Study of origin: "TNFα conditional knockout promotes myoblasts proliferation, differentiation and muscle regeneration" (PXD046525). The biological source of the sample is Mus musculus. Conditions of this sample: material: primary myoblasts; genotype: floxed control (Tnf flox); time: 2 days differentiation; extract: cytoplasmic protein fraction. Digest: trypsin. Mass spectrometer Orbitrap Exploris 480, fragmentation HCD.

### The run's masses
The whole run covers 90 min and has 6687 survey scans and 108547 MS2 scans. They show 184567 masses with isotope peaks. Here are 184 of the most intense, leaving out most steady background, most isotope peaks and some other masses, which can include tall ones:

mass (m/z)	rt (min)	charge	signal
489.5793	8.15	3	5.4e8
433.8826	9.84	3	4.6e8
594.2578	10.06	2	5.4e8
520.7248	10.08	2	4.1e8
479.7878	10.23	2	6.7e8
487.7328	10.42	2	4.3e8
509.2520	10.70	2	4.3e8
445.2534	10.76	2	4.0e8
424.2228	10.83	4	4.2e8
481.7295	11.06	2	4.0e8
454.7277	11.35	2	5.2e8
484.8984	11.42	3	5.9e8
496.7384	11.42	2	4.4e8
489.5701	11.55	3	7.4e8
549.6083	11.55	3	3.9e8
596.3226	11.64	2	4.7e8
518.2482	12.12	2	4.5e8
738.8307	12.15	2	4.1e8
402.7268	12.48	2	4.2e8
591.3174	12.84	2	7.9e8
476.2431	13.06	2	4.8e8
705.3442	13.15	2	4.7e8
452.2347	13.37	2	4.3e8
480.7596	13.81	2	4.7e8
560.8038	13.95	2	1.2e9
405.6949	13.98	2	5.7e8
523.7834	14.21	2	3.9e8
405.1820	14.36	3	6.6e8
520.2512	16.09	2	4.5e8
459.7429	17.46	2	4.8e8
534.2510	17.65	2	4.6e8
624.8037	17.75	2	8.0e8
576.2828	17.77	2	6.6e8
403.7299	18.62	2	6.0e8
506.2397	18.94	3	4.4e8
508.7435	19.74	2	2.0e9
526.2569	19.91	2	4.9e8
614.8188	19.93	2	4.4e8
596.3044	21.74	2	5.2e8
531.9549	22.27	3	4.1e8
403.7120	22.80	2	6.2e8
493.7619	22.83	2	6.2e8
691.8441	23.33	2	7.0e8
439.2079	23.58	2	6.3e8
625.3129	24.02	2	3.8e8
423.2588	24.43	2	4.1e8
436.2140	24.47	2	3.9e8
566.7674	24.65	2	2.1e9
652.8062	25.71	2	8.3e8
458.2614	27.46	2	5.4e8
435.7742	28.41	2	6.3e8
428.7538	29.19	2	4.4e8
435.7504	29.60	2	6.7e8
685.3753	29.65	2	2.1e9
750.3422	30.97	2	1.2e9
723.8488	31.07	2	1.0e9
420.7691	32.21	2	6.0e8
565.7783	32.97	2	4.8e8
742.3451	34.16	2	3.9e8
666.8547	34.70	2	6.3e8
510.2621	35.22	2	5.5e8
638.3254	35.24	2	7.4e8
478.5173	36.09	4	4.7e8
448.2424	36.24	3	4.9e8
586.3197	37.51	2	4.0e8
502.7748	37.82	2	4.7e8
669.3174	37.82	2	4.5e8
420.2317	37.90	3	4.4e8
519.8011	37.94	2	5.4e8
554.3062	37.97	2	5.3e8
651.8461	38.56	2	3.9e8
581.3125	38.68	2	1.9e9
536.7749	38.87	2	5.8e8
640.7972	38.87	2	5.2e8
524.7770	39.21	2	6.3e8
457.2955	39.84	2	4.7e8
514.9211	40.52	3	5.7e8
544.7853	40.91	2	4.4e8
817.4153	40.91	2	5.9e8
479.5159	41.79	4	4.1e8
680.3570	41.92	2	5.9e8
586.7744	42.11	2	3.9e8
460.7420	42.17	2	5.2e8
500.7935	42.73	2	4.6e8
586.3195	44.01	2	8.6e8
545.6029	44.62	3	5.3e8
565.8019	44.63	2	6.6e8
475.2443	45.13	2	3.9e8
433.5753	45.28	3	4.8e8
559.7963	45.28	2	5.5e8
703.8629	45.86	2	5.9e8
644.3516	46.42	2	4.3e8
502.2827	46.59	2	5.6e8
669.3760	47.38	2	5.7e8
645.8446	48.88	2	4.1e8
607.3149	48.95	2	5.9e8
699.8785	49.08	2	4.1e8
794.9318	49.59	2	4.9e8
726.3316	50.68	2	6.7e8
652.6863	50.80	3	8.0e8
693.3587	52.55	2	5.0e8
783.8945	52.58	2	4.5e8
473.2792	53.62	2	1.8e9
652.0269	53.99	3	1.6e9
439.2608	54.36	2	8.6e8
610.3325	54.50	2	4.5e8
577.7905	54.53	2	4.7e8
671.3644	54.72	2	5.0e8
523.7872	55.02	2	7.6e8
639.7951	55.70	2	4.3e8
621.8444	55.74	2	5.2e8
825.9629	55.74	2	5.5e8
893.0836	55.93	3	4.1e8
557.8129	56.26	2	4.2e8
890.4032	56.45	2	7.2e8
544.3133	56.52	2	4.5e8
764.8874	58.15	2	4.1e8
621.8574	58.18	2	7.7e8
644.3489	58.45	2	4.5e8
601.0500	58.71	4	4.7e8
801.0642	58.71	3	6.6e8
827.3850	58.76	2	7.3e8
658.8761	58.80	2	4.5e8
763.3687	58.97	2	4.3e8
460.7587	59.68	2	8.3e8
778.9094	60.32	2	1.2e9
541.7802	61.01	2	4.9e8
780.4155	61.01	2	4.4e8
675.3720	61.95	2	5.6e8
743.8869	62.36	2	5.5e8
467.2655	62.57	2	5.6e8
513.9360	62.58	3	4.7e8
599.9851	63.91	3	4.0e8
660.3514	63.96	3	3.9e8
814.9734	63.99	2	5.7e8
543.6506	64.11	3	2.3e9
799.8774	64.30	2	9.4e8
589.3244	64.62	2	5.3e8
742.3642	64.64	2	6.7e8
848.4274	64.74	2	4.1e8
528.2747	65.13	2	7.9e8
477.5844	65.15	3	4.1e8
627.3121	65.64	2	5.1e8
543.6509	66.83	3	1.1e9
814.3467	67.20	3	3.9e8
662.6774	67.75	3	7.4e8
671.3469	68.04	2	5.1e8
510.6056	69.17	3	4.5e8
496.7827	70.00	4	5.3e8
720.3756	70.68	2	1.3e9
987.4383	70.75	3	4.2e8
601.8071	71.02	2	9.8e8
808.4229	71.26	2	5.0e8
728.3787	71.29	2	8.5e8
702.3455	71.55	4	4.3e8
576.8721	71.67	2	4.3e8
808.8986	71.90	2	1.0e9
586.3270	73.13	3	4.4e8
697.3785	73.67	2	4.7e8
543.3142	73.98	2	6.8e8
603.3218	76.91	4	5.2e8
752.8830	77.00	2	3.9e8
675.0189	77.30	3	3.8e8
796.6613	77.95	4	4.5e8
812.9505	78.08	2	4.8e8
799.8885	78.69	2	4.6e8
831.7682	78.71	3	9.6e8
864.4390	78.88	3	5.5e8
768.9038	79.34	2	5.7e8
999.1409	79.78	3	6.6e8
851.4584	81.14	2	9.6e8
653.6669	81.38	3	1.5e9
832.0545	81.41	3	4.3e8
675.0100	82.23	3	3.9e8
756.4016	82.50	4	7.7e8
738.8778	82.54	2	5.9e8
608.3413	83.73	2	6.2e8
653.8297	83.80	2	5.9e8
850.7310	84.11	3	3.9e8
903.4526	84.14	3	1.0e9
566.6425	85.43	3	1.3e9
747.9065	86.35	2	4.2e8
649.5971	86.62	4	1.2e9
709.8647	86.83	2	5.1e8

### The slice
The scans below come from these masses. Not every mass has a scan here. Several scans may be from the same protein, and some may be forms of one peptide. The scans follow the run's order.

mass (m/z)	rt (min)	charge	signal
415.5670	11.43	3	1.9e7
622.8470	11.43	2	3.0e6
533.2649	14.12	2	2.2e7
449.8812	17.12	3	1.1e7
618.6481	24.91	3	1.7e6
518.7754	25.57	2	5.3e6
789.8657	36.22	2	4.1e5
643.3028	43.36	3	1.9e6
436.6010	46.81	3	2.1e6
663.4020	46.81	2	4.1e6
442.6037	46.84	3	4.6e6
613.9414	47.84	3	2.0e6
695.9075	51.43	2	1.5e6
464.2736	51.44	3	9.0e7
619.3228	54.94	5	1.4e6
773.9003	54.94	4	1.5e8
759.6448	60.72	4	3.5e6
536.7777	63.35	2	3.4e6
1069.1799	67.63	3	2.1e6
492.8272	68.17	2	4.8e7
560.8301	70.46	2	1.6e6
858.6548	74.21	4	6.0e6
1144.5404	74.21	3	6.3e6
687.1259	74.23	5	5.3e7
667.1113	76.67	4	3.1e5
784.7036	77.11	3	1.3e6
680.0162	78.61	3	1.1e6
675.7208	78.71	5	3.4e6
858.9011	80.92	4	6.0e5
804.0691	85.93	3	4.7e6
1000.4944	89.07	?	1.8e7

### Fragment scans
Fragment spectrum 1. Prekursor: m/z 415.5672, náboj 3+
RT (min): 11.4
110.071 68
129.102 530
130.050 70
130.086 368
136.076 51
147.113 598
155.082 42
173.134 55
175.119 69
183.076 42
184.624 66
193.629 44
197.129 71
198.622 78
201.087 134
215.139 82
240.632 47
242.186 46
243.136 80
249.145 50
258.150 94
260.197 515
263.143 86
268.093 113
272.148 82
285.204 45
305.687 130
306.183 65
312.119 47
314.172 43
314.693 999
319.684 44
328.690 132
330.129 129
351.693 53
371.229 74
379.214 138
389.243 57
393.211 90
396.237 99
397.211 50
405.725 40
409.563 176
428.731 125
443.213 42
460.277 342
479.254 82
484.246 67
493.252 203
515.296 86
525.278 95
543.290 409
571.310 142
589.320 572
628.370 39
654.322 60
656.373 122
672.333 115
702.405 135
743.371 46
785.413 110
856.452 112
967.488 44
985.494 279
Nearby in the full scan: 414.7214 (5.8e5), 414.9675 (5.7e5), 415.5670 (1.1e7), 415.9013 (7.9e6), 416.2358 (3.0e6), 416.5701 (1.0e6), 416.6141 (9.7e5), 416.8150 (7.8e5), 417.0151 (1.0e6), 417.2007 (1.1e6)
Leading candidate: RKEEIEAEIK
Conf.: 99%
Alternatives: none found
Source protein: 26S proteasome non-ATPase regulatory subunit 9 (Psmd9, Q9CR00)
Peak labels: y1-H2O 129.10 | y1-NH3 130.09 | y1 147.11 | internal EA-H2O 183.08 | b3-H2O 2+ 198.62 | internal EA 201.09 | internal EI-CO 215.14 | y2-H2O 242.19 | internal EI 243.14 | y2 260.20 | b4-H2O 2+ 263.14 | b4 2+ 272.15 | b2 285.20 | internal EAE-H2O 312.12 | internal IEA 314.17 | b5-H2O 2+ 319.68 | b5 2+ 328.69 | internal EAE 330.13 | y3-H2O 371.23 | y3 389.24 | b6 2+ 393.21 | b3-H2O 396.24 | precursor-H2O 3+ 409.56 | b7 2+ 428.73 | internal EIEA 443.21 | y4 460.28 | b8-H2O 2+ 484.25 | b8 2+ 493.25 | a4 515.30 | b4-H2O 525.28 | b4 543.29 | y5-H2O 571.31 | y5 589.32 | b5 656.37 | y6 702.41 | b6 785.41 | b7 856.45 | b8-H2O 967.49 | b8 985.49

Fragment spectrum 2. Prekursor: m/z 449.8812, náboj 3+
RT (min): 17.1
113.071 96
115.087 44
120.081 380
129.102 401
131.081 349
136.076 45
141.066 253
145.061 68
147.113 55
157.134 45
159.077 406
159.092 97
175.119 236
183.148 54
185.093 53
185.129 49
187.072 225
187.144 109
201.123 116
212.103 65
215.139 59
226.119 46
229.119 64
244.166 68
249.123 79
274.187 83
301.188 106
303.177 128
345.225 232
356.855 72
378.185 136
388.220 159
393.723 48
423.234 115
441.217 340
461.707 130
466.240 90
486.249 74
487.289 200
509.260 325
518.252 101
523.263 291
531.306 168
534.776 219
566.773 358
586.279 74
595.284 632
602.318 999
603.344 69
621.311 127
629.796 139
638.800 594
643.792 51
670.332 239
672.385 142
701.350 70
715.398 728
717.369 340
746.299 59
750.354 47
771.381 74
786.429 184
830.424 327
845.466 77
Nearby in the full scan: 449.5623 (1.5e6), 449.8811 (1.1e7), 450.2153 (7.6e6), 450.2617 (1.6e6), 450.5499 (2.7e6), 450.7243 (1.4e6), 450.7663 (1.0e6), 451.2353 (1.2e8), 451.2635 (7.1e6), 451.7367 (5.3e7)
Leading candidate: ASGDGDKDAWAVR
Conf.: 99%
Alternatives: none found
Source protein: Aspartate aminotransferase, mitochondrial (Got2, P05202)
Peak labels: a2 131.08 | b2-H2O 141.07 | b2 159.08 | imm. W 159.09 | y1 175.12 | y2 274.19 | y3 345.23 | y10 3+ 378.19 | y7 2+ 423.23 | y9 2+ 509.26 | y4 531.31 | y10 2+ 566.77 | y11-H2O 2+ 586.28 | y11 2+ 595.28 | y12-H2O 2+ 629.80 | y12 2+ 638.80 | y6 717.37 | b8 746.30 | y7 845.47

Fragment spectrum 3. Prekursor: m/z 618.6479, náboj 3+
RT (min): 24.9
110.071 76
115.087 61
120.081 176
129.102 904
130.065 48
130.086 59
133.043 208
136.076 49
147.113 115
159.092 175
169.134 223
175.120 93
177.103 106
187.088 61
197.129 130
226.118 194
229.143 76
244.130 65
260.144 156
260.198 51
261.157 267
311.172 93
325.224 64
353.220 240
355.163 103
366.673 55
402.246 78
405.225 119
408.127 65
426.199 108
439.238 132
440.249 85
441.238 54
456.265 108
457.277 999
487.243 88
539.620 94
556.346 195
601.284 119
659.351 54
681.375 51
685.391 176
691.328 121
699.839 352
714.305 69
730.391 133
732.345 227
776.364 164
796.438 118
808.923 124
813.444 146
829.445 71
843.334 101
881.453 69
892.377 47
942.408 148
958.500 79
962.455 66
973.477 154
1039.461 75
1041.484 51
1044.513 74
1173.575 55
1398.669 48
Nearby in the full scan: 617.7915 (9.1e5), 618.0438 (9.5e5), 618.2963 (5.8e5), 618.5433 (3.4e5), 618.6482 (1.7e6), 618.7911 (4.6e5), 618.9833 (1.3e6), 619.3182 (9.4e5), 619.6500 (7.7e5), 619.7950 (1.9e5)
Leading candidate: MKPVPQEAC[Carbamidomethyl]QEVPVNK
Conf.: 99%
Alternatives: none found
Source protein: Large ribosomal subunit protein bL19m (Mrpl19, Q9D338)
Peak labels: y1-H2O 129.10 | y1-NH3 130.09 | imm. C(cam) 133.04 | y1 147.11 | internal PV-CO 169.13 | internal PV 197.13 | internal PQ 226.12 | y4 2+ 229.14 | y2-NH3 244.13 | b2 260.14 | y2 261.16 | internal PVN 311.17 | internal KPV 325.22 | internal PQE 355.16 | internal PQEA 426.20 | b4-NH3 439.24 | y4-NH3 440.25 | b8 2+ 441.24 | b4 456.27 | y4 457.28 | y8 2+ 487.24 | y5 556.35 | b6 681.38 | y6 685.39 | y12-NH3 2+ 691.33 | y12 2+ 699.84 | y7 813.44 | b8 881.45 | y8 973.48 | b9 1041.48 | y9 1044.51 | y12 1398.67

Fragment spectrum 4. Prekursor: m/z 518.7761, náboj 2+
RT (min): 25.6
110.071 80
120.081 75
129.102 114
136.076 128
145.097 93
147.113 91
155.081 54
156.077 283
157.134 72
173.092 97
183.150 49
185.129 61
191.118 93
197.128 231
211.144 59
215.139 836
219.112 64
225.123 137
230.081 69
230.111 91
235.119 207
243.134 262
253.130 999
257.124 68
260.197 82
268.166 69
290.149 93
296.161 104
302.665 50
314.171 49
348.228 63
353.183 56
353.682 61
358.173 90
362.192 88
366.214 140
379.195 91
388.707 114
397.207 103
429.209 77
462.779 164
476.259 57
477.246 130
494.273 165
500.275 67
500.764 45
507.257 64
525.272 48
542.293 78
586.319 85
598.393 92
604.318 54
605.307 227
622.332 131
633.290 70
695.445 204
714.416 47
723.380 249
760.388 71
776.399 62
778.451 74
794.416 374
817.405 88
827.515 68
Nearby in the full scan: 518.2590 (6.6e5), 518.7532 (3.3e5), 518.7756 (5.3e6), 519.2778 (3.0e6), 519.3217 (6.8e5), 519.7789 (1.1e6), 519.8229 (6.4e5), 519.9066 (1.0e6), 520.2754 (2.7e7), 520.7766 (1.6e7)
Leading candidate: ELATQQLPH
Conf.: 99%
Alternatives: none found
Source protein: Protein S100-A13 (S100a13, P97352)
Peak labels: imm. H 110.07 | internal AT-CO 145.10 | internal AT-H2O 155.08 | y1 156.08 | internal LA-CO 157.13 | internal AT 173.09 | internal LP-CO 183.15 | internal LA 185.13 | internal LP 211.14 | a2 215.14 | b2-H2O 225.12 | internal TQ 230.11 | y2-H2O 235.12 | b2 243.13 | y2 253.13 | internal QQ 257.12 | b3-H2O 296.16 | b3 314.17 | y6-NH3 2+ 353.68 | internal TQQ 358.17 | y6 2+ 362.19 | y3 366.21 | y7-H2O 2+ 388.71 | b4-H2O 397.21 | internal ATQQ 429.21 | y4-H2O 476.26 | y4-NH3 477.25 | y4 494.27 | b5-H2O 525.27 | y5-NH3 605.31 | y5 622.33 | y6 723.38 | y7-H2O 776.40 | y7 794.42

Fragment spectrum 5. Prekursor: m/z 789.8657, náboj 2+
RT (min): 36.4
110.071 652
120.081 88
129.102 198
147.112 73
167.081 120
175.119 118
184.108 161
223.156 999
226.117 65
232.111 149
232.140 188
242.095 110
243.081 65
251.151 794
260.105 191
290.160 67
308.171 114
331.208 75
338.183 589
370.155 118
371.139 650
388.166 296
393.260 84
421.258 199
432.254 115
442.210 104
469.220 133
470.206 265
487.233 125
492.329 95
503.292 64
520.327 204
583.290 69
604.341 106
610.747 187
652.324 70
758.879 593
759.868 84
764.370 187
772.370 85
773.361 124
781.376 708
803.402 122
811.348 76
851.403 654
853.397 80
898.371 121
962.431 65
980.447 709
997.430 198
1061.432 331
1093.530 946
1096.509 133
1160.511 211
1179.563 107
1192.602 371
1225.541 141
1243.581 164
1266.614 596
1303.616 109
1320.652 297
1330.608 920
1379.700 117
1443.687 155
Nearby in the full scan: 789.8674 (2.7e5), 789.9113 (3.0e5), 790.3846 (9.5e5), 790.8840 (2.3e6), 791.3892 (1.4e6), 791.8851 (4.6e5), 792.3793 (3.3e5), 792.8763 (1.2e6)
Leading candidate: [Gln->pyro-Glu]-QM[Oxidation]QVLESC[Carbamidomethyl]TATVGR
Conf.: 99%
Alternatives: none found
Source protein: Large ribosomal subunit protein uL2m (Mrpl2, Q9D773)
Peak labels: y1 175.12 | y2 232.14 | y3 331.21 | y4 432.25 | y5 503.29 | y6 604.34 | y12-NH3 2+ 652.32 | y7 764.37 | y8 851.40 | y9-H2O 962.43 | y9 980.45 | y10 1093.53 | y11 1192.60 | y12 1320.65

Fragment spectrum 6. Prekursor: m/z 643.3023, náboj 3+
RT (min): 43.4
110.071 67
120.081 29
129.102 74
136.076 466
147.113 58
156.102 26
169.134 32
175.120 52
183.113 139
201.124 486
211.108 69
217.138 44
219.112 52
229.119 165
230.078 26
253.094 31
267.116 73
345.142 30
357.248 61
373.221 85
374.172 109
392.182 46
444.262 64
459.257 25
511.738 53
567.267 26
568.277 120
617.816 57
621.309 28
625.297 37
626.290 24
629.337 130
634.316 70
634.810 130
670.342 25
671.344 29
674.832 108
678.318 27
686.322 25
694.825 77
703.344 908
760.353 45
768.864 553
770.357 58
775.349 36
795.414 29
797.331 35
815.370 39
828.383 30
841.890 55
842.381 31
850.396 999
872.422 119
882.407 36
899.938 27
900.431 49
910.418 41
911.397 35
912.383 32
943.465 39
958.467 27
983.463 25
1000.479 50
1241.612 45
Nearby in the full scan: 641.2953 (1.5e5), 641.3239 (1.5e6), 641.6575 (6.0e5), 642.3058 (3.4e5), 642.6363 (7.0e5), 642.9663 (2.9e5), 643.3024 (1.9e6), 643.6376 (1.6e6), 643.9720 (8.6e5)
Leading candidate: EVYMGNVIQGGEGQAPTR with a sodium ion in place of a proton (+21.982 Da) (unlocalised)
Conf.: 90%
Alternatives: none found
Source protein: Acetyl-CoA acetyltransferase, mitochondrial (Acat1, Q8QZT1)
Peak labels: imm. Y 136.08 | y1 175.12 | a2 201.12 | b2-H2O 211.11 | b2 229.12 | y3 373.22 | b3-H2O 374.17 | b3 392.18 | y4 444.26 | y10 2+ 511.74 | y16 3+ 567.27 | y11 2+ 568.28 | y12 2+ 617.82 | y6 629.34 | y13 2+ 674.83 | y14-NH3 2+ 694.83 | y14 2+ 703.34 | y15-NH3 2+ 760.35 | y15 2+ 768.86 | b7-H2O 775.35 | y16-NH3 2+ 841.89 | y16 2+ 850.40 | y17 2+ 899.94 | y17 2+ M+1 900.43

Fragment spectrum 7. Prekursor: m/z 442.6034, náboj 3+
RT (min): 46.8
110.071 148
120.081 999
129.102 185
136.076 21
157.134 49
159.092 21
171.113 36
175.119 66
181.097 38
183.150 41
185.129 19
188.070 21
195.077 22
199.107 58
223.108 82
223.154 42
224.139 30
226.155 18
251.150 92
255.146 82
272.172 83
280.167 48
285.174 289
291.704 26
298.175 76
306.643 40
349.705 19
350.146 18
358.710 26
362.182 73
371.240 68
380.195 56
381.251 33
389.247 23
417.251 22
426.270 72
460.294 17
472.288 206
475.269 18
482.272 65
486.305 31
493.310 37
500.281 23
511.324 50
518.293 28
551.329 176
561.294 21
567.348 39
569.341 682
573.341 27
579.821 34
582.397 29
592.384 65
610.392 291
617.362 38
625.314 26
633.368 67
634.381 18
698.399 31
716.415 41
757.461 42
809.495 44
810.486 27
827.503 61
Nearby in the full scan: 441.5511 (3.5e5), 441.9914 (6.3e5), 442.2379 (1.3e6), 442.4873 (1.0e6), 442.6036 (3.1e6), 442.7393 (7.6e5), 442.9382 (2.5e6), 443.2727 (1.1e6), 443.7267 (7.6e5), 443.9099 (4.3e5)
Leading candidate: ALKPTVFPTVPR
Conf.: 99%
Alternatives: none found
Source protein: Long-chain-fatty-acid--CoA ligase 5 (Acsl5, Q8JZR0)
Peak labels: imm. F 120.08 | a2 157.13 | internal PT-CO 171.11 | y1 175.12 | internal PT-H2O 181.10 | b2 185.13 | internal PT 199.11 | internal KP 226.16 | y2-NH3 255.15 | y2 272.17 | internal PTV-H2O 280.17 | y5 2+ 285.17 | internal PTV 298.18 | y6-H2O 2+ 349.71 | y6 2+ 358.71 | y3 371.24 | internal KPTV 426.27 | y4 472.29 | b5-H2O 493.31 | b5 511.32 | y5-H2O 551.33 | y5 569.34 | a6 582.40 | b6-H2O 592.38 | b6 610.39 | y6-H2O 698.40 | y6 716.42 | b7 757.46

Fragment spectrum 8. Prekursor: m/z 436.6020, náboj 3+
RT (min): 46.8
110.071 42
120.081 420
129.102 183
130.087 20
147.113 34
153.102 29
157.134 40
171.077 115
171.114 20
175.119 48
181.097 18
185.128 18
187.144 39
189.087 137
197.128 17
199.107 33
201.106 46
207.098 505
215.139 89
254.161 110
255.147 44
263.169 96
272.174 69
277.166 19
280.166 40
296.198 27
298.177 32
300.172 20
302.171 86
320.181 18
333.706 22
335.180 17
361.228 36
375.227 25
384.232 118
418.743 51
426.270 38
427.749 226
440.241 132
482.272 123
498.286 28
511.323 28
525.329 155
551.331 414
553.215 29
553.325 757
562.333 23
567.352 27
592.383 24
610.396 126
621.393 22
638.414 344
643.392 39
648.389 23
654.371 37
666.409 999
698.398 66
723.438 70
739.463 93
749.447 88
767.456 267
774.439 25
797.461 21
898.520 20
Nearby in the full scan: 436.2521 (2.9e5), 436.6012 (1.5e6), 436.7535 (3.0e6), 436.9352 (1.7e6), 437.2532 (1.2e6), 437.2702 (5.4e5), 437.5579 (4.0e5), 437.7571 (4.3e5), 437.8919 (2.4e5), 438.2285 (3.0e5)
Against scan 7, the neutral mass is about 18.00 Da lighter. The peaks in common include scan 7's b2, b5, b6, y1 and y2. Moved by the same mass: that scan's y5 to 551.33, y6 to 698.40.
Leading candidate: ALKPTVFPT[Dehydrated]VPR
Conf.: 85%
Alternatives: anything else (15%)
Source protein: Long-chain-fatty-acid--CoA ligase 5 (Acsl5, Q8JZR0)
Peak labels: imm. F 120.08 | a2 157.13 | y1 175.12 | b2 185.13 | b4-NH3 2+ 197.13 | y2-H2O 254.16 | y2-NH3 255.15 | y2 272.17 | internal PT[Dehydrated]V 280.17 | b3-NH3 296.20 | internal PTV 298.18 | y10 3+ 375.23 | internal KPTV 426.27 | y9 2+ 498.29 | b5 511.32 | y5 551.33 | y10-H2O 2+ 553.33 | y10 2+ 562.33 | b6-H2O 592.38 | b6 610.40 | y6 698.40 | b7-H2O 739.46 | y7 797.46 | y8 898.52

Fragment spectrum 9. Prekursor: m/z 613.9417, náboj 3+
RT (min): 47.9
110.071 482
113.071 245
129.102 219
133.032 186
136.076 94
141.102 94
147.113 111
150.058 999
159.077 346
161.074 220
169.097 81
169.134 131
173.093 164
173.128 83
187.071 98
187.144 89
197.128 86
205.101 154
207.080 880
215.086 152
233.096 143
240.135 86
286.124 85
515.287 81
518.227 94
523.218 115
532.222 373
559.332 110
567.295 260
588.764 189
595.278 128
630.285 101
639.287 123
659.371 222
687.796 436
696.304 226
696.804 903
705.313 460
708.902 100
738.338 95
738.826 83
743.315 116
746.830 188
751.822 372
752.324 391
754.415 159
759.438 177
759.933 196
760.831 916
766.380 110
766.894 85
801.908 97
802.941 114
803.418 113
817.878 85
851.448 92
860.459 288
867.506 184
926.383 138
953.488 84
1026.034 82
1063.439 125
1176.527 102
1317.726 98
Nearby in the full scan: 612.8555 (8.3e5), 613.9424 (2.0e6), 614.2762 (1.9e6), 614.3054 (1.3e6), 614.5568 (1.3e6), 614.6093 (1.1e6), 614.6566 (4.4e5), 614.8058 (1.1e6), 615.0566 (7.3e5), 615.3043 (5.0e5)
Leading candidate: EGSSHNWQHITDQIGM
Conf.: 99%
Alternatives: none found
Source protein: Aspartate aminotransferase, mitochondrial (Got2, P05202)
Peak labels: imm. H 110.07 | y1 150.06 | a2 159.08 | b2 187.07 | y2 207.08 | b9-H2O 2+ 523.22 | b9 2+ 532.22 | b10 2+ 588.76 | b11-H2O 2+ 630.29 | b11 2+ 639.29 | b12-H2O 2+ 687.80 | b12 2+ 696.80 | b13-H2O 2+ 751.82 | b13-NH3 2+ 752.32 | b13 2+ 760.83 | b8 926.38 | b9 1063.44 | b10 1176.53

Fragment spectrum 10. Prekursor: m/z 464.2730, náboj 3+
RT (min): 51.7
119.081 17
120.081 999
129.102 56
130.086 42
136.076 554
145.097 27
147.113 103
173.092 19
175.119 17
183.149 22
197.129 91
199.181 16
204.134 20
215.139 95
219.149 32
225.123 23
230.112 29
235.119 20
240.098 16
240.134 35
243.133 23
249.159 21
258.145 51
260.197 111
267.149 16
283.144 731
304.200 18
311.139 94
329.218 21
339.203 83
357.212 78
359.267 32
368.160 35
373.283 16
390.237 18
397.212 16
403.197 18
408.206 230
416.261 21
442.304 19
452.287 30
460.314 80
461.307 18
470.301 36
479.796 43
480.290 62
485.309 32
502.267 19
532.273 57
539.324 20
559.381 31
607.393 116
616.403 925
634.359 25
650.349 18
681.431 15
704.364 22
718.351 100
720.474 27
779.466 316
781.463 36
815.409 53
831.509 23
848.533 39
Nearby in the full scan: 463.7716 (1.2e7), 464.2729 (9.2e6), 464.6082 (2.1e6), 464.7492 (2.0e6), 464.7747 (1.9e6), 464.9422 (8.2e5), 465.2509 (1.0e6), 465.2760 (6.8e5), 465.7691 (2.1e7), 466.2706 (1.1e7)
Against scan 4, this peptide measures about 354.26 Da heavier. Shared peaks include scan 4's b2. Moved by the same mass, divided by the ion's charge: that scan's y2 to 607.39 (y5 here), y3 to 720.47 (y6 here), y4 to 848.53 (y7 here), y6 2+ to 539.32 (y9 2+ here).
Leading candidate: ELATQQLPHLLK
Conf.: 90%
Alternatives: none found
Source protein: Protein S100-A13 (S100a13, P97352)
Peak labels: y1-H2O 129.10 | y1-NH3 130.09 | y1 147.11 | a2 215.14 | b2-H2O 225.12 | b2 243.13 | y2 260.20 | y5 2+ 304.20 | y3 373.28 | b4-H2O 397.21 | y7-NH3 2+ 416.26 | y8-NH3 2+ 480.29 | y9 2+ 539.32 | y5 607.39 | y6 720.47 | y7-NH3 831.51 | y7 848.53
Looks chimeric with: FYGVTVLK (2+), giving b2 311.14 | y3 359.27 | b3 368.16 | y4 460.31 | y5 559.38 | y6 616.40 | y7 779.47

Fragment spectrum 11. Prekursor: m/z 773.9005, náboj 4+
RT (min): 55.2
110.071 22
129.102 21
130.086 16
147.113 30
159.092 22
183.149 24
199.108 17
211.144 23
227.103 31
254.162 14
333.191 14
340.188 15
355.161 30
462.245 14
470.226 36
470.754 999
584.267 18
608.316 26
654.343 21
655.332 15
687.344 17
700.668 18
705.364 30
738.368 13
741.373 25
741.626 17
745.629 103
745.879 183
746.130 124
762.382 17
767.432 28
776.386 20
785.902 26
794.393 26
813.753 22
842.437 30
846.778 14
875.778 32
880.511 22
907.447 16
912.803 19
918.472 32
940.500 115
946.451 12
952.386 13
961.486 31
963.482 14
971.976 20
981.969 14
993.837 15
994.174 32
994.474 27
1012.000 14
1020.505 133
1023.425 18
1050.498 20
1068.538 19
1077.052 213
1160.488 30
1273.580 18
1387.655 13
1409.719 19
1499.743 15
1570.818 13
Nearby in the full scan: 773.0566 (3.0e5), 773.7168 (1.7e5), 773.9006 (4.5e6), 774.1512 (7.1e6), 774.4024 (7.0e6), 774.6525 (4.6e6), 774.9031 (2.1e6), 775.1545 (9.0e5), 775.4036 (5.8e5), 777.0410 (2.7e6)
Leading candidate: IPEQSVLLLHAC[Carbamidomethyl]AHNPTGVDPRPEQWK
Conf.: 99%
Alternatives: none found
Source protein: Aspartate aminotransferase, mitochondrial (Got2, P05202)
Peak labels: imm. H 110.07 | y1-H2O 129.10 | y1-NH3 130.09 | y1 147.11 | imm. W 159.09 | a2 183.15 | internal PT 199.11 | b2 211.14 | internal PE 227.10 | internal PR 254.16 | y2 333.19 | b3 340.19 | internal PEQ 355.16 | y7-NH3 2+ 462.25 | internal PTGVD 470.23 | y7 2+ 470.75 | internal PRPEQ 608.32 | b6 654.34 | y5 687.34 | y18 3+ 700.67 | y12 2+ 705.36 | y19 3+ 738.37 | y26 4+ 745.63 | y26 4+ M+1 745.88 | y26 4+ M+2 746.13 | y13 2+ 762.38 | b7 767.43 | internal PRPEQW 794.39 | y21 3+ 813.75 | b15 2+ 842.44 | y22 3+ 846.78 | y23 3+ 875.78 | b8 880.51 | y24 3+ 918.47 | y7 940.50 | y16 2+ 946.45 | y25 3+ 961.49 | y17 2+ 981.97 | y26 3+ 993.84 | y26 3+ M+1 994.17 | y18 2+ 1050.50 | b20-NH3 2+ 1068.54 | b20 2+ 1077.05 | y12 1409.72

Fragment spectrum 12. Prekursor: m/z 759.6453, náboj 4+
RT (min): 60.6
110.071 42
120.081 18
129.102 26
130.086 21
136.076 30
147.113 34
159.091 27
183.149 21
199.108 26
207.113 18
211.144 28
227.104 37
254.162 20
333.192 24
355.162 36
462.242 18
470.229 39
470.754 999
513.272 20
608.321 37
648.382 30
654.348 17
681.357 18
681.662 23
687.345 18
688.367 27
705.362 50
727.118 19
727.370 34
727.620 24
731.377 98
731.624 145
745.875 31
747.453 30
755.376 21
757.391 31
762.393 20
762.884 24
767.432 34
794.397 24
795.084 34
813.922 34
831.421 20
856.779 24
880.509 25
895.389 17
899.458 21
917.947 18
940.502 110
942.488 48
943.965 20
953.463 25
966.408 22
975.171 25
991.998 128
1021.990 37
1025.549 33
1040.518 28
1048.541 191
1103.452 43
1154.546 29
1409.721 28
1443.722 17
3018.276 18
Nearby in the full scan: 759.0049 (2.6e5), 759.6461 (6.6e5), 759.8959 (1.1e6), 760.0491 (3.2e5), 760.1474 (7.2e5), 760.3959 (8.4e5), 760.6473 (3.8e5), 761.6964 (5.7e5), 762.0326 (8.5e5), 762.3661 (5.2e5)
Against scan 11, this peptide measures about 57.02 Da lighter. The peaks in common include that scan's y1, y2, y5, y7, y7 2+, y12, y12 2+ and y13 2+. Shifted by that mass, divided by the ion's charge: scan 11's b15 2+ to 813.92, b20 2+ to 1048.54, y16 2+ to 917.95, y17 2+ to 953.46, y18 2+ to 1021.99.
Leading candidate: IPEQSVLLLHACAHNPTGVDPRPEQWK
Conf.: 99%
Alternatives: none found
Source protein: Aspartate aminotransferase, mitochondrial (Got2, P05202)
Peak labels: imm. H 110.07 | y1-H2O 129.10 | y1-NH3 130.09 | y1 147.11 | imm. W 159.09 | a2 183.15 | internal PT 199.11 | b2 211.14 | internal PE 227.10 | internal PR 254.16 | y2 333.19 | internal PEQ 355.16 | y7-NH3 2+ 462.24 | internal PTGVD 470.23 | y7 2+ 470.75 | internal PRPEQ 608.32 | b6 654.35 | y18 3+ 681.66 | y5 687.35 | b13 2+ 688.37 | y12 2+ 705.36 | y26 4+ 731.38 | y26 4+ M+1 731.62 | precursor-NH3 4+ 755.38 | y13 2+ 762.39 | b7 767.43 | internal PRPEQW 794.40 | b15 2+ 813.92 | y23 3+ 856.78 | b8 880.51 | y24 3+ 899.46 | y16 2+ 917.95 | y7 940.50 | y25 3+ 942.49 | y17 2+ 953.46 | y18 2+ 1021.99 | b20 2+ 1048.54 | y12 1409.72

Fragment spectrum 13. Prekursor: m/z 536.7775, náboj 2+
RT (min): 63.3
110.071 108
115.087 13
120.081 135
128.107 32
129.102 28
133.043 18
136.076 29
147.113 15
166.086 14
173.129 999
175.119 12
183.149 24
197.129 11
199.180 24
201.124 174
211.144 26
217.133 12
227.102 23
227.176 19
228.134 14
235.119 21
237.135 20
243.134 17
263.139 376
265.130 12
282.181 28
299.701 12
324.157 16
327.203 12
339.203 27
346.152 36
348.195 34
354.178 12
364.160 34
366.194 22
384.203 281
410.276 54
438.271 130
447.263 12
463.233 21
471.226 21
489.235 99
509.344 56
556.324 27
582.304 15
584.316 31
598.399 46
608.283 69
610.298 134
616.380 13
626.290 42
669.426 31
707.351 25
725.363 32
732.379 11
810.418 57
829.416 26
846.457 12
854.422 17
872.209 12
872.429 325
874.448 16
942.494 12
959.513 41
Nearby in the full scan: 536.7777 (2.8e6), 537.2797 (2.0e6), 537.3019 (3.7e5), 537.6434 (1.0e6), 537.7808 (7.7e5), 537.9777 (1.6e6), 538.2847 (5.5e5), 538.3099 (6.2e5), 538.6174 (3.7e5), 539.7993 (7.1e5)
Leading candidate: SIFVHPEPF
Conf.: 99%
Alternatives: none found
Source protein: Long-chain-fatty-acid--CoA ligase 5 (Acsl5, Q8JZR0)
Peak labels: imm. H 110.07 | imm. F 120.08 | y1 166.09 | a2 173.13 | b2 201.12 | internal PE 227.10 | internal HP 235.12 | internal VH 237.14 | y2 263.14 | internal PEP 324.16 | internal HPE-H2O 346.15 | b3 348.20 | y6-H2O 2+ 354.18 | internal HPE 364.16 | internal FVH 384.20 | b4 447.26 | internal VHPE 463.23 | y4-H2O 471.23 | y4 489.24 | a5 556.32 | b5 584.32 | y5-H2O 608.28 | y5 626.29 | y6-H2O 707.35 | y6 725.36 | b7 810.42 | y7-H2O 854.42 | y7 872.43

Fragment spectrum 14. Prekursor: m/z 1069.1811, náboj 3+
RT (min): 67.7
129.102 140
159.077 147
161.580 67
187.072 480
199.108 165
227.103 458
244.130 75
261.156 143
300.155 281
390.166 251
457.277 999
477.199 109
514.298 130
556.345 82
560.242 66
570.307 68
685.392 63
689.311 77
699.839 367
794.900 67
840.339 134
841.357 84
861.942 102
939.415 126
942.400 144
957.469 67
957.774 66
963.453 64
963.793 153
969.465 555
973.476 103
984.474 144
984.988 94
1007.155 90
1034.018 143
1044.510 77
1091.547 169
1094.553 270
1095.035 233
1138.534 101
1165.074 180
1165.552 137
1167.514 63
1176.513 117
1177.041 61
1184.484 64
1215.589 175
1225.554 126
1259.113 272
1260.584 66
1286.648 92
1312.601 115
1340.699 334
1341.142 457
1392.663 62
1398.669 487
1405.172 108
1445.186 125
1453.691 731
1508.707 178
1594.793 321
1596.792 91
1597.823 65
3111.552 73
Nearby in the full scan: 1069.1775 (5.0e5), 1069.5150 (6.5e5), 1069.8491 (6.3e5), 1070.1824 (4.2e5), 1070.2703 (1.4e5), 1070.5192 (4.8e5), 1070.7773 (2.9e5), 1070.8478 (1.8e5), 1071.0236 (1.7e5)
Compared with scan 3, the neutral mass is about 1351.60 Da heavier. Shared peaks include that scan's y2, y4, y5, y6, y8, y9, y12 and y12 2+.
Leading candidate: DALPEYSTFDVNMKPVPQEAC[Carbamidomethyl]QEVPVNK
Conf.: 99%
Alternatives: none found
Source protein: Large ribosomal subunit protein bL19m (Mrpl19, Q9D338)
Peak labels: y1-H2O 129.10 | a2 159.08 | b2 187.07 | internal PE-CO 199.11 | internal PE 227.10 | y2-NH3 244.13 | y2 261.16 | b3 300.16 | internal PEY 390.17 | y4 457.28 | internal PEYS 477.20 | y5 556.35 | y6 685.39 | b6 689.31 | y12 2+ 699.84 | y15 2+ 861.94 | y25 3+ 969.47 | y8 973.48 | y17 2+ 984.47 | y26 3+ 1007.16 | y18 2+ 1034.02 | y9 1044.51 | y19 2+ 1091.55 | y20 2+ 1165.07 | y21 2+ 1215.59 | y22 2+ 1259.11 | y12 1398.67 | y24 2+ 1405.17 | y25-NH3 2+ 1445.19 | y25 2+ 1453.69 | y14 1594.79

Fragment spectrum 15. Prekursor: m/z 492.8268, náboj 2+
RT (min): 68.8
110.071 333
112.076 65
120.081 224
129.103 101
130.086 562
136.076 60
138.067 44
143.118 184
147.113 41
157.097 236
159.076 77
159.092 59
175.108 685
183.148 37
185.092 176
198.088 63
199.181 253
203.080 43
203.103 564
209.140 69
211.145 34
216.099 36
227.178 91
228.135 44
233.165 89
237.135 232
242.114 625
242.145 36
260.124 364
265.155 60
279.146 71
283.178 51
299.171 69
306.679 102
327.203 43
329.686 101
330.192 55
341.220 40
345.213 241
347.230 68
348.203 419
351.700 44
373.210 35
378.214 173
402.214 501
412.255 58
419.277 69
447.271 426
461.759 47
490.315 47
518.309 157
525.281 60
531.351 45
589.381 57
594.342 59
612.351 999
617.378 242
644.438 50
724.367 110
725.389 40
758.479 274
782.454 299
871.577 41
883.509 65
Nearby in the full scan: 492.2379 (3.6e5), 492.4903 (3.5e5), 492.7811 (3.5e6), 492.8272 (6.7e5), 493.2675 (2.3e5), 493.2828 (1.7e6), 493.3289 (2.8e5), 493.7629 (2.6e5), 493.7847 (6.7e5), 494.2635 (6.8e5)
Leading candidate: LLNLAIISK
Conf.: 85%
Alternatives: anything else (15%)
Source protein: Long-chain-fatty-acid--CoA ligase 5 (Acsl5, Q8JZR0)
Peak labels: y1-H2O 129.10 | y1-NH3 130.09 | y1 147.11 | a2 199.18 | b2 227.18 | b3 341.22 | y3 347.23 | y5 531.35 | y6 644.44 | y7 758.48 | y8 871.58

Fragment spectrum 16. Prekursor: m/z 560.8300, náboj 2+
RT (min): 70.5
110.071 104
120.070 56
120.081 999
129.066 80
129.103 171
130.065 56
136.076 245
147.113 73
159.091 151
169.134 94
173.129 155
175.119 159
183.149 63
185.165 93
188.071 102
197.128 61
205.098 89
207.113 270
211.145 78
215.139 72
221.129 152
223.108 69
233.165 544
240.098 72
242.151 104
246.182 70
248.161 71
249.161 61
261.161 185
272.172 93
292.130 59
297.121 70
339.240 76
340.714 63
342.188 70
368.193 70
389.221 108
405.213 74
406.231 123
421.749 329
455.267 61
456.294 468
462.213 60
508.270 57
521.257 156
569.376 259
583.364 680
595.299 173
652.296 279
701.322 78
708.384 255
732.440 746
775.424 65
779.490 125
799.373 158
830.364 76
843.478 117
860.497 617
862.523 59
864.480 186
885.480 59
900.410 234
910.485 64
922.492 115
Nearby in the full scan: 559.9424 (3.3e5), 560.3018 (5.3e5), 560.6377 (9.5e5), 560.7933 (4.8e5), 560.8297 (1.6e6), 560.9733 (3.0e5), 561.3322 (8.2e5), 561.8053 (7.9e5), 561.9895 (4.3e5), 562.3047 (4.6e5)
Leading candidate: FLQYLPAIR
Conf.: 99%
Alternatives: none found
Source protein: Guanine nucleotide-binding protein subunit alpha-13 (Gna13, P27601)
Peak labels: imm. F 120.08 | imm. Y 136.08 | y1 175.12 | internal LP-CO 183.15 | internal LP 211.15 | a2 233.17 | internal LQ 242.15 | b2 261.16 | internal QY 292.13 | b3 389.22 | internal LQY 405.21 | y4 456.29 | y5 569.38 | y6 732.44 | y7-NH3 843.48 | y7 860.50

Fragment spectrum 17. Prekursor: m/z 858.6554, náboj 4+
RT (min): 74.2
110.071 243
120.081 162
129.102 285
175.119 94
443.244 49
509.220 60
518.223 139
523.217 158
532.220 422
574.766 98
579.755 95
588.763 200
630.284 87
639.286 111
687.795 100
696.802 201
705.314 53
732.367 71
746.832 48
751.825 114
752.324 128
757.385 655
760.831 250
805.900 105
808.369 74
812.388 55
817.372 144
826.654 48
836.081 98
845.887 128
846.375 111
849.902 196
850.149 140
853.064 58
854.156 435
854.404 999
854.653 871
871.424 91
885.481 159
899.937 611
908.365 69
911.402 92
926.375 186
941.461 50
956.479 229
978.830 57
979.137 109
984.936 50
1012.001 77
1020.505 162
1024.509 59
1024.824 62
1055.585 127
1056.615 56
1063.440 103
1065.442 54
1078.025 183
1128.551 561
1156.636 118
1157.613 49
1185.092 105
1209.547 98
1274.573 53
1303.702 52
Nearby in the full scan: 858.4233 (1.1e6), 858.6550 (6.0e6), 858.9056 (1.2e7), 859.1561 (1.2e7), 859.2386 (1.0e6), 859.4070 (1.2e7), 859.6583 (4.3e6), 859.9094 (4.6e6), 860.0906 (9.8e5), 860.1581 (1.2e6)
Against scan 9, this peptide measures about 1591.79 Da heavier. The peaks in common include that scan's b8, b9, b9 2+, b10 2+, b11 2+, b12 2+ and b13 2+.
Leading candidate: EGSSHNWQHITDQIGMFC[Carbamidomethyl]FTGLKPEQVER
Conf.: 99%
Alternatives: none found
Source protein: Aspartate aminotransferase, mitochondrial (Got2, P05202)
Peak labels: imm. H 110.07 | imm. F 120.08 | y1 175.12 | y7 2+ 443.24 | b9-H2O 2+ 523.22 | b9 2+ 532.22 | b10-H2O 2+ 579.76 | b10 2+ 588.76 | b11-H2O 2+ 630.28 | b11 2+ 639.29 | b12-H2O 2+ 687.80 | b12 2+ 696.80 | y12 2+ 732.37 | b13-H2O 2+ 751.83 | b13-NH3 2+ 752.32 | y6 757.39 | b13 2+ 760.83 | y13 2+ 805.90 | b14-H2O 2+ 808.37 | b14 2+ 817.37 | y21 3+ 836.08 | b15 2+ 845.89 | precursor-H2O 4+ 854.16 | precursor-NH3 4+ 854.40 | precursor-NH3 4+ M+1 854.65 | y14 2+ 871.42 | y7 885.48 | y15 2+ 899.94 | b8-H2O 908.37 | b16 2+ 911.40 | b8 926.38 | y16 2+ 956.48 | b17 2+ 984.94 | y17-NH3 2+ 1012.00 | y17 2+ 1020.51 | y9 1055.59 | b9 1063.44 | y18 2+ 1078.03 | y19 2+ 1128.55 | y10 1156.64 | y20 2+ 1185.09 | y11 1303.70

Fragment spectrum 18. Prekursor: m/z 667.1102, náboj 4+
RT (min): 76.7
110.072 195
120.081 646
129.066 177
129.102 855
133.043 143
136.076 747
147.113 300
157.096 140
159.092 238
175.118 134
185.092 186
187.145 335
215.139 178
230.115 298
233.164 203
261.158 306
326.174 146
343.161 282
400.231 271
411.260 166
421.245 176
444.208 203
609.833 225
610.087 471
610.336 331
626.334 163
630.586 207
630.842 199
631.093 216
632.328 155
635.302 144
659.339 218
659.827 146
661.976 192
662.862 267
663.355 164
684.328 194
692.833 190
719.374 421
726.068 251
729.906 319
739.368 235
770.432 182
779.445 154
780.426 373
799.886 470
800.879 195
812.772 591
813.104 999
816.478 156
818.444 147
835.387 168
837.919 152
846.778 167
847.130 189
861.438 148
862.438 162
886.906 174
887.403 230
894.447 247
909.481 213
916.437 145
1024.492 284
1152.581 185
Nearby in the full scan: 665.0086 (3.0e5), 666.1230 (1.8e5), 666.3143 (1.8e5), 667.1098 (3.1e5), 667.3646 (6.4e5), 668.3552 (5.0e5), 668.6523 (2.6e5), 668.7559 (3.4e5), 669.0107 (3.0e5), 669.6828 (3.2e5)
Leading candidate: GATPYGGVKLEDLIVKDGLTDVYNK
Conf.: 99%
Alternatives: none found
Source protein: Acetyl-CoA acetyltransferase, mitochondrial (Acat1, Q8QZT1)
Peak labels: b2 129.07 | y1-H2O 129.10 | imm. Y 136.08 | y1 147.11 | b3 230.12 | y2 261.16 | y22 4+ 609.83 | y22 4+ M+1 610.09 | y22 4+ M+2 610.34 | y11 2+ 626.33 | precursor-NH3 4+ 662.86 | y20 3+ 726.07 | y6 739.37 | y21 3+ 780.43 | y22 3+ 812.77 | y22 3+ M+1 813.10 | y15 2+ 861.44 | y8 909.48 | y9 1024.49 | y10 1152.58

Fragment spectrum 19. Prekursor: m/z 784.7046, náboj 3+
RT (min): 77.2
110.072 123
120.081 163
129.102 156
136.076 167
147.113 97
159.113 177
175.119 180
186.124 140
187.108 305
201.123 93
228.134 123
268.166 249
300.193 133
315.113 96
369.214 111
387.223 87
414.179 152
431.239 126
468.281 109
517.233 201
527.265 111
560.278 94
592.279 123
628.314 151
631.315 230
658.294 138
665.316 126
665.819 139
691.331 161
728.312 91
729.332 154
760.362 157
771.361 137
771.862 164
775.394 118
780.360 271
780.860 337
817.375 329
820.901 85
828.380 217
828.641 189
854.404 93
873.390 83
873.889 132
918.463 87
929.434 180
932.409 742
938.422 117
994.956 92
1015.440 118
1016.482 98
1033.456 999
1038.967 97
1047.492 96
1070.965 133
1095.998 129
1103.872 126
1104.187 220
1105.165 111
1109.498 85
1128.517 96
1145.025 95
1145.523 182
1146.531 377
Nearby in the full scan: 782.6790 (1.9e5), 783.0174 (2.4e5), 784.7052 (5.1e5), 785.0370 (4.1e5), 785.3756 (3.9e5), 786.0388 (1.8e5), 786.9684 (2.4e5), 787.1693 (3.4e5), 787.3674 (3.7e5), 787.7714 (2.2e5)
Leading candidate: SVLSVC[Carbamidomethyl]FPGC[Carbamidomethyl]VLTN[Deamidated]GEAEQQR
Conf.: 99%
Alternatives: none found
Source protein: Guanine nucleotide-binding protein subunit alpha-13 (Gna13, P27601)
Peak labels: imm. F 120.08 | a2 159.11 | y1 175.12 | b2 187.11 | internal LS 201.12 | b3 300.19 | internal PGC[Carbamidomethyl] 315.11 | b4-H2O 369.21 | b4 387.22 | internal PGC[Carbamidomethyl]V 414.18 | y3 431.24 | b5-H2O 468.28 | y9 2+ 517.23 | internal PGC[Carbamidomethyl]VL 527.27 | y4 560.28 | b6-H2O 628.31 | y5 631.32 | y6 760.36 | y14-H2O 2+ 771.36 | y14-H2O 2+ M+1 771.86 | y14 2+ 780.36 | y14 2+ M+1 780.86 | y7 817.38 | y8 932.41 | y9-H2O 1015.44 | y9 1033.46 | y10-H2O 1128.52 | y10 1146.53

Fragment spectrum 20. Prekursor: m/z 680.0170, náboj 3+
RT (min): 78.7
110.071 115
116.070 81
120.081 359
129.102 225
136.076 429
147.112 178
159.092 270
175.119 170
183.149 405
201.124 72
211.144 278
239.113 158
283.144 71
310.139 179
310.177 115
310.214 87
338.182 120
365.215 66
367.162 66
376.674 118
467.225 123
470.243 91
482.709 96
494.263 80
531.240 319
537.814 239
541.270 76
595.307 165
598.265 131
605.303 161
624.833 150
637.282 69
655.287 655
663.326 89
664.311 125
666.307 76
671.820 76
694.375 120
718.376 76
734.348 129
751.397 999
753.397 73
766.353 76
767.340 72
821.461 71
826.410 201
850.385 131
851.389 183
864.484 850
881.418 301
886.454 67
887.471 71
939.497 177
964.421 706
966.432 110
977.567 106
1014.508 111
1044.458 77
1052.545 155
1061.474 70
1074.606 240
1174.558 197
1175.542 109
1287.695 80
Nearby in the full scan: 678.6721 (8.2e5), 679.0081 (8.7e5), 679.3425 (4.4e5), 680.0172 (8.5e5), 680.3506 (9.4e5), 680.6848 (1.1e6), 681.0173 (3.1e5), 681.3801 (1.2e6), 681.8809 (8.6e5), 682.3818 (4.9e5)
Leading candidate: THVEMGPPDPILGVTEAFK
Conf.: 99%
Alternatives: none found
Source protein: Aspartate aminotransferase, mitochondrial (Got2, P05202)
Peak labels: imm. H 110.07 | imm. F 120.08 | y1-H2O 129.10 | y1 147.11 | internal PI-CO 183.15 | internal VT 201.12 | internal PI 211.14 | b2 239.11 | internal PPD 310.14 | b3 338.18 | y3 365.22 | internal GPPD 367.16 | b7 2+ 376.67 | b4 467.23 | b9 2+ 482.71 | y4 494.26 | b10 2+ 531.24 | y10 2+ 537.81 | y5 595.31 | b5 598.27 | b6-H2O 637.28 | b6 655.29 | y6 694.38 | y7 751.40 | y8 864.48 | b9 964.42 | y9 977.57 | b10 1061.47 | y10 1074.61 | b11 1174.56

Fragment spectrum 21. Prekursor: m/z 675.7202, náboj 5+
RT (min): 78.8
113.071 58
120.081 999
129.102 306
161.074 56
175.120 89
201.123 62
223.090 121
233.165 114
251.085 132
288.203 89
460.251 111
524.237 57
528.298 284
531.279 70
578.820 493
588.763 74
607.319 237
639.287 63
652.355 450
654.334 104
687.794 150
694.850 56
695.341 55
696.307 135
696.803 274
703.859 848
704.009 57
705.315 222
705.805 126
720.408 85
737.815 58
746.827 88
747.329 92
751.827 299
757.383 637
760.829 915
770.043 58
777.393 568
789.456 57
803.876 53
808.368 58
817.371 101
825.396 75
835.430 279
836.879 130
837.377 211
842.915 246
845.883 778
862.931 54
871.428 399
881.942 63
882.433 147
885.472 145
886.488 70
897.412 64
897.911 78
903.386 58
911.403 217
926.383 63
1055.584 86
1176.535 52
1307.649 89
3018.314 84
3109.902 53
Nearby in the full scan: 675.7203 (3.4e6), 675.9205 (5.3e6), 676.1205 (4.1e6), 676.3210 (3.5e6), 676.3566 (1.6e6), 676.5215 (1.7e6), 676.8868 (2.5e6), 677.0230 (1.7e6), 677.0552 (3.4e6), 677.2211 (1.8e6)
Against scan 17, this peptide measures about 57.03 Da lighter. Recurring here: that scan's b13 2+, b14 2+, b15 2+, b16 2+, y1, y6, y7 and y9. Shifted by that mass, divided by the ion's charge: scan 17's y12 2+ to 703.86, y13 2+ to 777.39, y14 2+ to 842.92, y15 2+ to 871.43.
Leading candidate: EGSSHNWQHITDQIGMFCFTGLKPEQVER
Conf.: 99%
Alternatives: none found
Source protein: Aspartate aminotransferase, mitochondrial (Got2, P05202)
Peak labels: imm. F 120.08 | y1 175.12 | internal FC-CO 223.09 | internal FC 251.09 | y9 2+ 528.30 | y10 2+ 578.82 | b10 2+ 588.76 | b11 2+ 639.29 | y11 2+ 652.36 | b12-H2O 2+ 687.79 | y12-H2O 2+ 694.85 | y12-NH3 2+ 695.34 | b12 2+ 696.80 | y12 2+ 703.86 | b13-H2O 2+ 751.83 | y6 757.38 | b13 2+ 760.83 | y13 2+ 777.39 | b14-H2O 2+ 808.37 | b14 2+ 817.37 | b15-H2O 2+ 836.88 | b15-NH3 2+ 837.38 | y14 2+ 842.92 | b15 2+ 845.88 | y15 2+ 871.43 | y7 885.47 | b16 2+ 911.40 | b8 926.38 | y9 1055.58

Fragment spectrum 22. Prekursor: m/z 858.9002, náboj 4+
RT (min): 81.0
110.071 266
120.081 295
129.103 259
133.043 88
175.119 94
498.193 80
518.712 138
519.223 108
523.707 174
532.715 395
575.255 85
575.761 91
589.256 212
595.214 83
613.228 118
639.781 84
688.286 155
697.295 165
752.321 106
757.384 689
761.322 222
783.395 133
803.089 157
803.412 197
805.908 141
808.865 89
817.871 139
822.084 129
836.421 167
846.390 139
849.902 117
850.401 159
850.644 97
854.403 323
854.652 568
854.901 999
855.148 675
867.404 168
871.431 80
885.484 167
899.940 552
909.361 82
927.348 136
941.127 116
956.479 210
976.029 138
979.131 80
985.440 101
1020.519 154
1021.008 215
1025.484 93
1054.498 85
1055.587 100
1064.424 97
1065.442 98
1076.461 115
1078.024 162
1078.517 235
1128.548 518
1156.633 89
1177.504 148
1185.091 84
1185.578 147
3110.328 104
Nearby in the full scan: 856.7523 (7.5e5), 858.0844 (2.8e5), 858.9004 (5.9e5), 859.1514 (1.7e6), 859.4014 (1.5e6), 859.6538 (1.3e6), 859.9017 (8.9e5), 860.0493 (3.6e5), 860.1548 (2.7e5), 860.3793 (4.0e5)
Relative to scan 17, this peptide measures about 0.98 Da heavier. The peaks in common include that scan's y13 2+, y14 2+, y15 2+, y16 2+, y17 2+, y18 2+, y19 2+ and y20 2+. Moved by the same mass, divided by the ion's charge: that scan's b8 to 927.35, b9 to 1064.42, b9 2+ to 532.72, b10 2+ to 589.26, b11 2+ to 639.78.
Leading candidate: EGSSHN[Deamidated]WQHITDQIGMFC[Carbamidomethyl]FTGLKPEQVER
Conf.: 95%
Alternatives: none found
Source protein: Aspartate aminotransferase, mitochondrial (Got2, P05202)
Peak labels: imm. H 110.07 | imm. F 120.08 | imm. C(cam) 133.04 | y1 175.12 | b5 498.19 | b9-H2O 2+ 523.71 | b9 2+ 532.72 | b10 2+ 589.26 | b6-H2O 595.21 | b6 613.23 | b11 2+ 639.78 | b12-H2O 2+ 688.29 | b12 2+ 697.30 | b13-H2O 2+ 752.32 | y6 757.38 | b13 2+ 761.32 | y13 2+ 805.91 | b14-H2O 2+ 808.87 | b14 2+ 817.87 | b15 2+ 846.39 | precursor-H2O 4+ 854.40 | precursor-NH3 4+ 854.65 | precursor-NH3 4+ M+1 854.90 | precursor-NH3 4+ M+2 855.15 | y14 2+ 871.43 | y7 885.48 | y15 2+ 899.94 | b8-H2O 909.36 | b8 927.35 | y16 2+ 956.48 | y24 3+ 979.13 | b17 2+ 985.44 | y17 2+ 1020.52 | y9 1055.59 | b9 1064.42 | b18 2+ 1065.44 | y18 2+ 1078.02 | y18 2+ M+1 1078.52 | y19 2+ 1128.55 | y10 1156.63 | b10 1177.50 | y20 2+ 1185.09

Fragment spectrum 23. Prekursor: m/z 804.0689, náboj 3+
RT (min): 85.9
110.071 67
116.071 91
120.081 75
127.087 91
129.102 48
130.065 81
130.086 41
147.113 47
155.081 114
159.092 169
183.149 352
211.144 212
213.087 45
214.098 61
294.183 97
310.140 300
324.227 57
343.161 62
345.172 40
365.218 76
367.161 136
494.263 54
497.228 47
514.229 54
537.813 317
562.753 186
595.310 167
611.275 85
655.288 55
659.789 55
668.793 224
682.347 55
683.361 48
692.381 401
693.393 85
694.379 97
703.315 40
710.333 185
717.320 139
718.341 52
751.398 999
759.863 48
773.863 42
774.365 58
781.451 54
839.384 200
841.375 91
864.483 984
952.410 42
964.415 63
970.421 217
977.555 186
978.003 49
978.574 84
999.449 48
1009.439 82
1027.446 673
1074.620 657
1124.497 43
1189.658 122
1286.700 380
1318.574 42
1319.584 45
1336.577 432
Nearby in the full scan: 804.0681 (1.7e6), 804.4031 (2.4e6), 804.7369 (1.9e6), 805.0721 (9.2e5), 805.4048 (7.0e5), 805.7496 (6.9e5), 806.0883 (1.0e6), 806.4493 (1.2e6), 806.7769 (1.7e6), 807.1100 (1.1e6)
Against scan 20, this peptide measures about 372.16 Da heavier. The peaks in common include scan 20's y3, y4, y5, y6, y7, y8, y10 and y10 2+. Shifted by that mass: that scan's b2 to 611.28 (b4 here), b3 to 710.33 (b5 here), b4 to 839.38 (b6 here), b5 to 970.42 (b7 here), b6 to 1027.45 (b8 here).
Leading candidate: WWTHVEMGPPDPILGVTEAFK
Conf.: 99%
Alternatives: none found
Source protein: Aspartate aminotransferase, mitochondrial (Got2, P05202)
Peak labels: imm. H 110.07 | imm. F 120.08 | internal GP-CO 127.09 | y1-H2O 129.10 | y1-NH3 130.09 | y1 147.11 | internal GP 155.08 | imm. W 159.09 | internal PI-CO 183.15 | internal PI 211.14 | internal PD 213.09 | y2 294.18 | internal PPD 310.14 | internal PIL 324.23 | a2 345.17 | y3 365.22 | internal GPPD 367.16 | y4 494.26 | b8 2+ 514.23 | y10 2+ 537.81 | b9 2+ 562.75 | y5 595.31 | b4 611.28 | b11-H2O 2+ 659.79 | b11 2+ 668.79 | a5 682.35 | y13 2+ 692.38 | y6 694.38 | b5 710.33 | b12 2+ 717.32 | y7 751.40 | b13 2+ 773.86 | b13 2+ M+1 774.37 | b6 839.38 | y8 864.48 | b7-H2O 952.41 | b7 970.42 | a8 999.45 | b8-H2O 1009.44 | b8 1027.45 | y10 1074.62 | b9 1124.50 | y11 1189.66 | y12 1286.70 | b11-H2O 1318.57 | b11-H2O M+1 1319.58 | b11 1336.58

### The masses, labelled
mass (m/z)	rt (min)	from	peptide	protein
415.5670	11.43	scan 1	RKEEIEAEIK	Psmd9
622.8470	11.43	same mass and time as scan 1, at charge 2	RKEEIEAEIK	Psmd9
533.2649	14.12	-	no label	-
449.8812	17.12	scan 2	ASGDGDKDAWAVR	Got2
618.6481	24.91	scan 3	MKPVPQEAC[Carbamidomethyl]QEVPVNK	Mrpl19
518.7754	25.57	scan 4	ELATQQLPH	S100a13
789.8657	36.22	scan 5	[Gln->pyro-Glu]-QM[Oxidation]QVLESC[Carbamidomethyl]TATVGR	Mrpl2
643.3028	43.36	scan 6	EVYMGNVIQGGEGQAPTR plus a sodium ion in place of a proton (+21.982 Da), site not determined	Acat1
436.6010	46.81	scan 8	ALKPTVFPT[Dehydrated]VPR	Acsl5
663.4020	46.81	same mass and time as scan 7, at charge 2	ALKPTVFPTVPR	Acsl5
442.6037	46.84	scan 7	ALKPTVFPTVPR	Acsl5
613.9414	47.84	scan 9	EGSSHNWQHITDQIGM	Got2
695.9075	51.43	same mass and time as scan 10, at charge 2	ELATQQLPHLLK	S100a13
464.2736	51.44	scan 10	ELATQQLPHLLK	S100a13
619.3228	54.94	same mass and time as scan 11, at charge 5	IPEQSVLLLHAC[Carbamidomethyl]AHNPTGVDPRPEQWK	Got2
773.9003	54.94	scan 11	IPEQSVLLLHAC[Carbamidomethyl]AHNPTGVDPRPEQWK	Got2
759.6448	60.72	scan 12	IPEQSVLLLHACAHNPTGVDPRPEQWK	Got2
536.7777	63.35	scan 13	SIFVHPEPF	Acsl5
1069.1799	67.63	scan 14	DALPEYSTFDVNMKPVPQEAC[Carbamidomethyl]QEVPVNK	Mrpl19
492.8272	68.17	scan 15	LLNLAIISK	Acsl5
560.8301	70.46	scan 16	FLQYLPAIR	Gna13
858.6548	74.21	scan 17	EGSSHNWQHITDQIGMFC[Carbamidomethyl]FTGLKPEQVER	Got2
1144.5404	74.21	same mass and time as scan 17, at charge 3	EGSSHNWQHITDQIGMFC[Carbamidomethyl]FTGLKPEQVER	Got2
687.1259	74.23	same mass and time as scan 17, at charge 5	EGSSHNWQHITDQIGMFC[Carbamidomethyl]FTGLKPEQVER	Got2
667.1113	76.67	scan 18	GATPYGGVKLEDLIVKDGLTDVYNK	Acat1
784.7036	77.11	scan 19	SVLSVC[Carbamidomethyl]FPGC[Carbamidomethyl]VLTN[Deamidated]GEAEQQR	Gna13
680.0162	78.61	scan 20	THVEMGPPDPILGVTEAFK	Got2
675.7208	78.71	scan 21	EGSSHNWQHITDQIGMFCFTGLKPEQVER	Got2
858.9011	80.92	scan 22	EGSSHN[Deamidated]WQHITDQIGMFC[Carbamidomethyl]FTGLKPEQVER	Got2
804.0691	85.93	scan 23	WWTHVEMGPPDPILGVTEAFK	Got2
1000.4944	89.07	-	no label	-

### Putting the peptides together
- Scans 2, 9, 11, 12, 17, 20, 21, 22 and 23: 6 peptides of Aspartate aminotransferase, mitochondrial (Got2, P05202). These scans cover residues 32-52, 201-227, 250-262 and 365-393 of its 430 residues.
- Scans 3 and 14: 2 peptides of Large ribosomal subunit protein bL19m (Mrpl19, Q9D338). These scans cover residues 192-219 of its 292 residues.
- Scans 4 and 10: 2 peptides of Protein S100-A13 (S100a13, P97352). These scans cover residues 40-51 of its 98 residues.
- Scans 6 and 18: 2 peptides of Acetyl-CoA acetyltransferase, mitochondrial (Acat1, Q8QZT1). These scans cover residues 85-102 and 163-187 of its 424 residues.
- Scans 7, 8, 13 and 15: 3 peptides of Long-chain-fatty-acid--CoA ligase 5 (Acsl5, Q8JZR0). These scans cover residues 342-353, 374-382 and 640-648 of its 683 residues.
- Scans 16 and 19: 2 peptides of Guanine nucleotide-binding protein subunit alpha-13 (Gna13, P27601). These scans cover residues 9-29 and 142-150 of its 377 residues.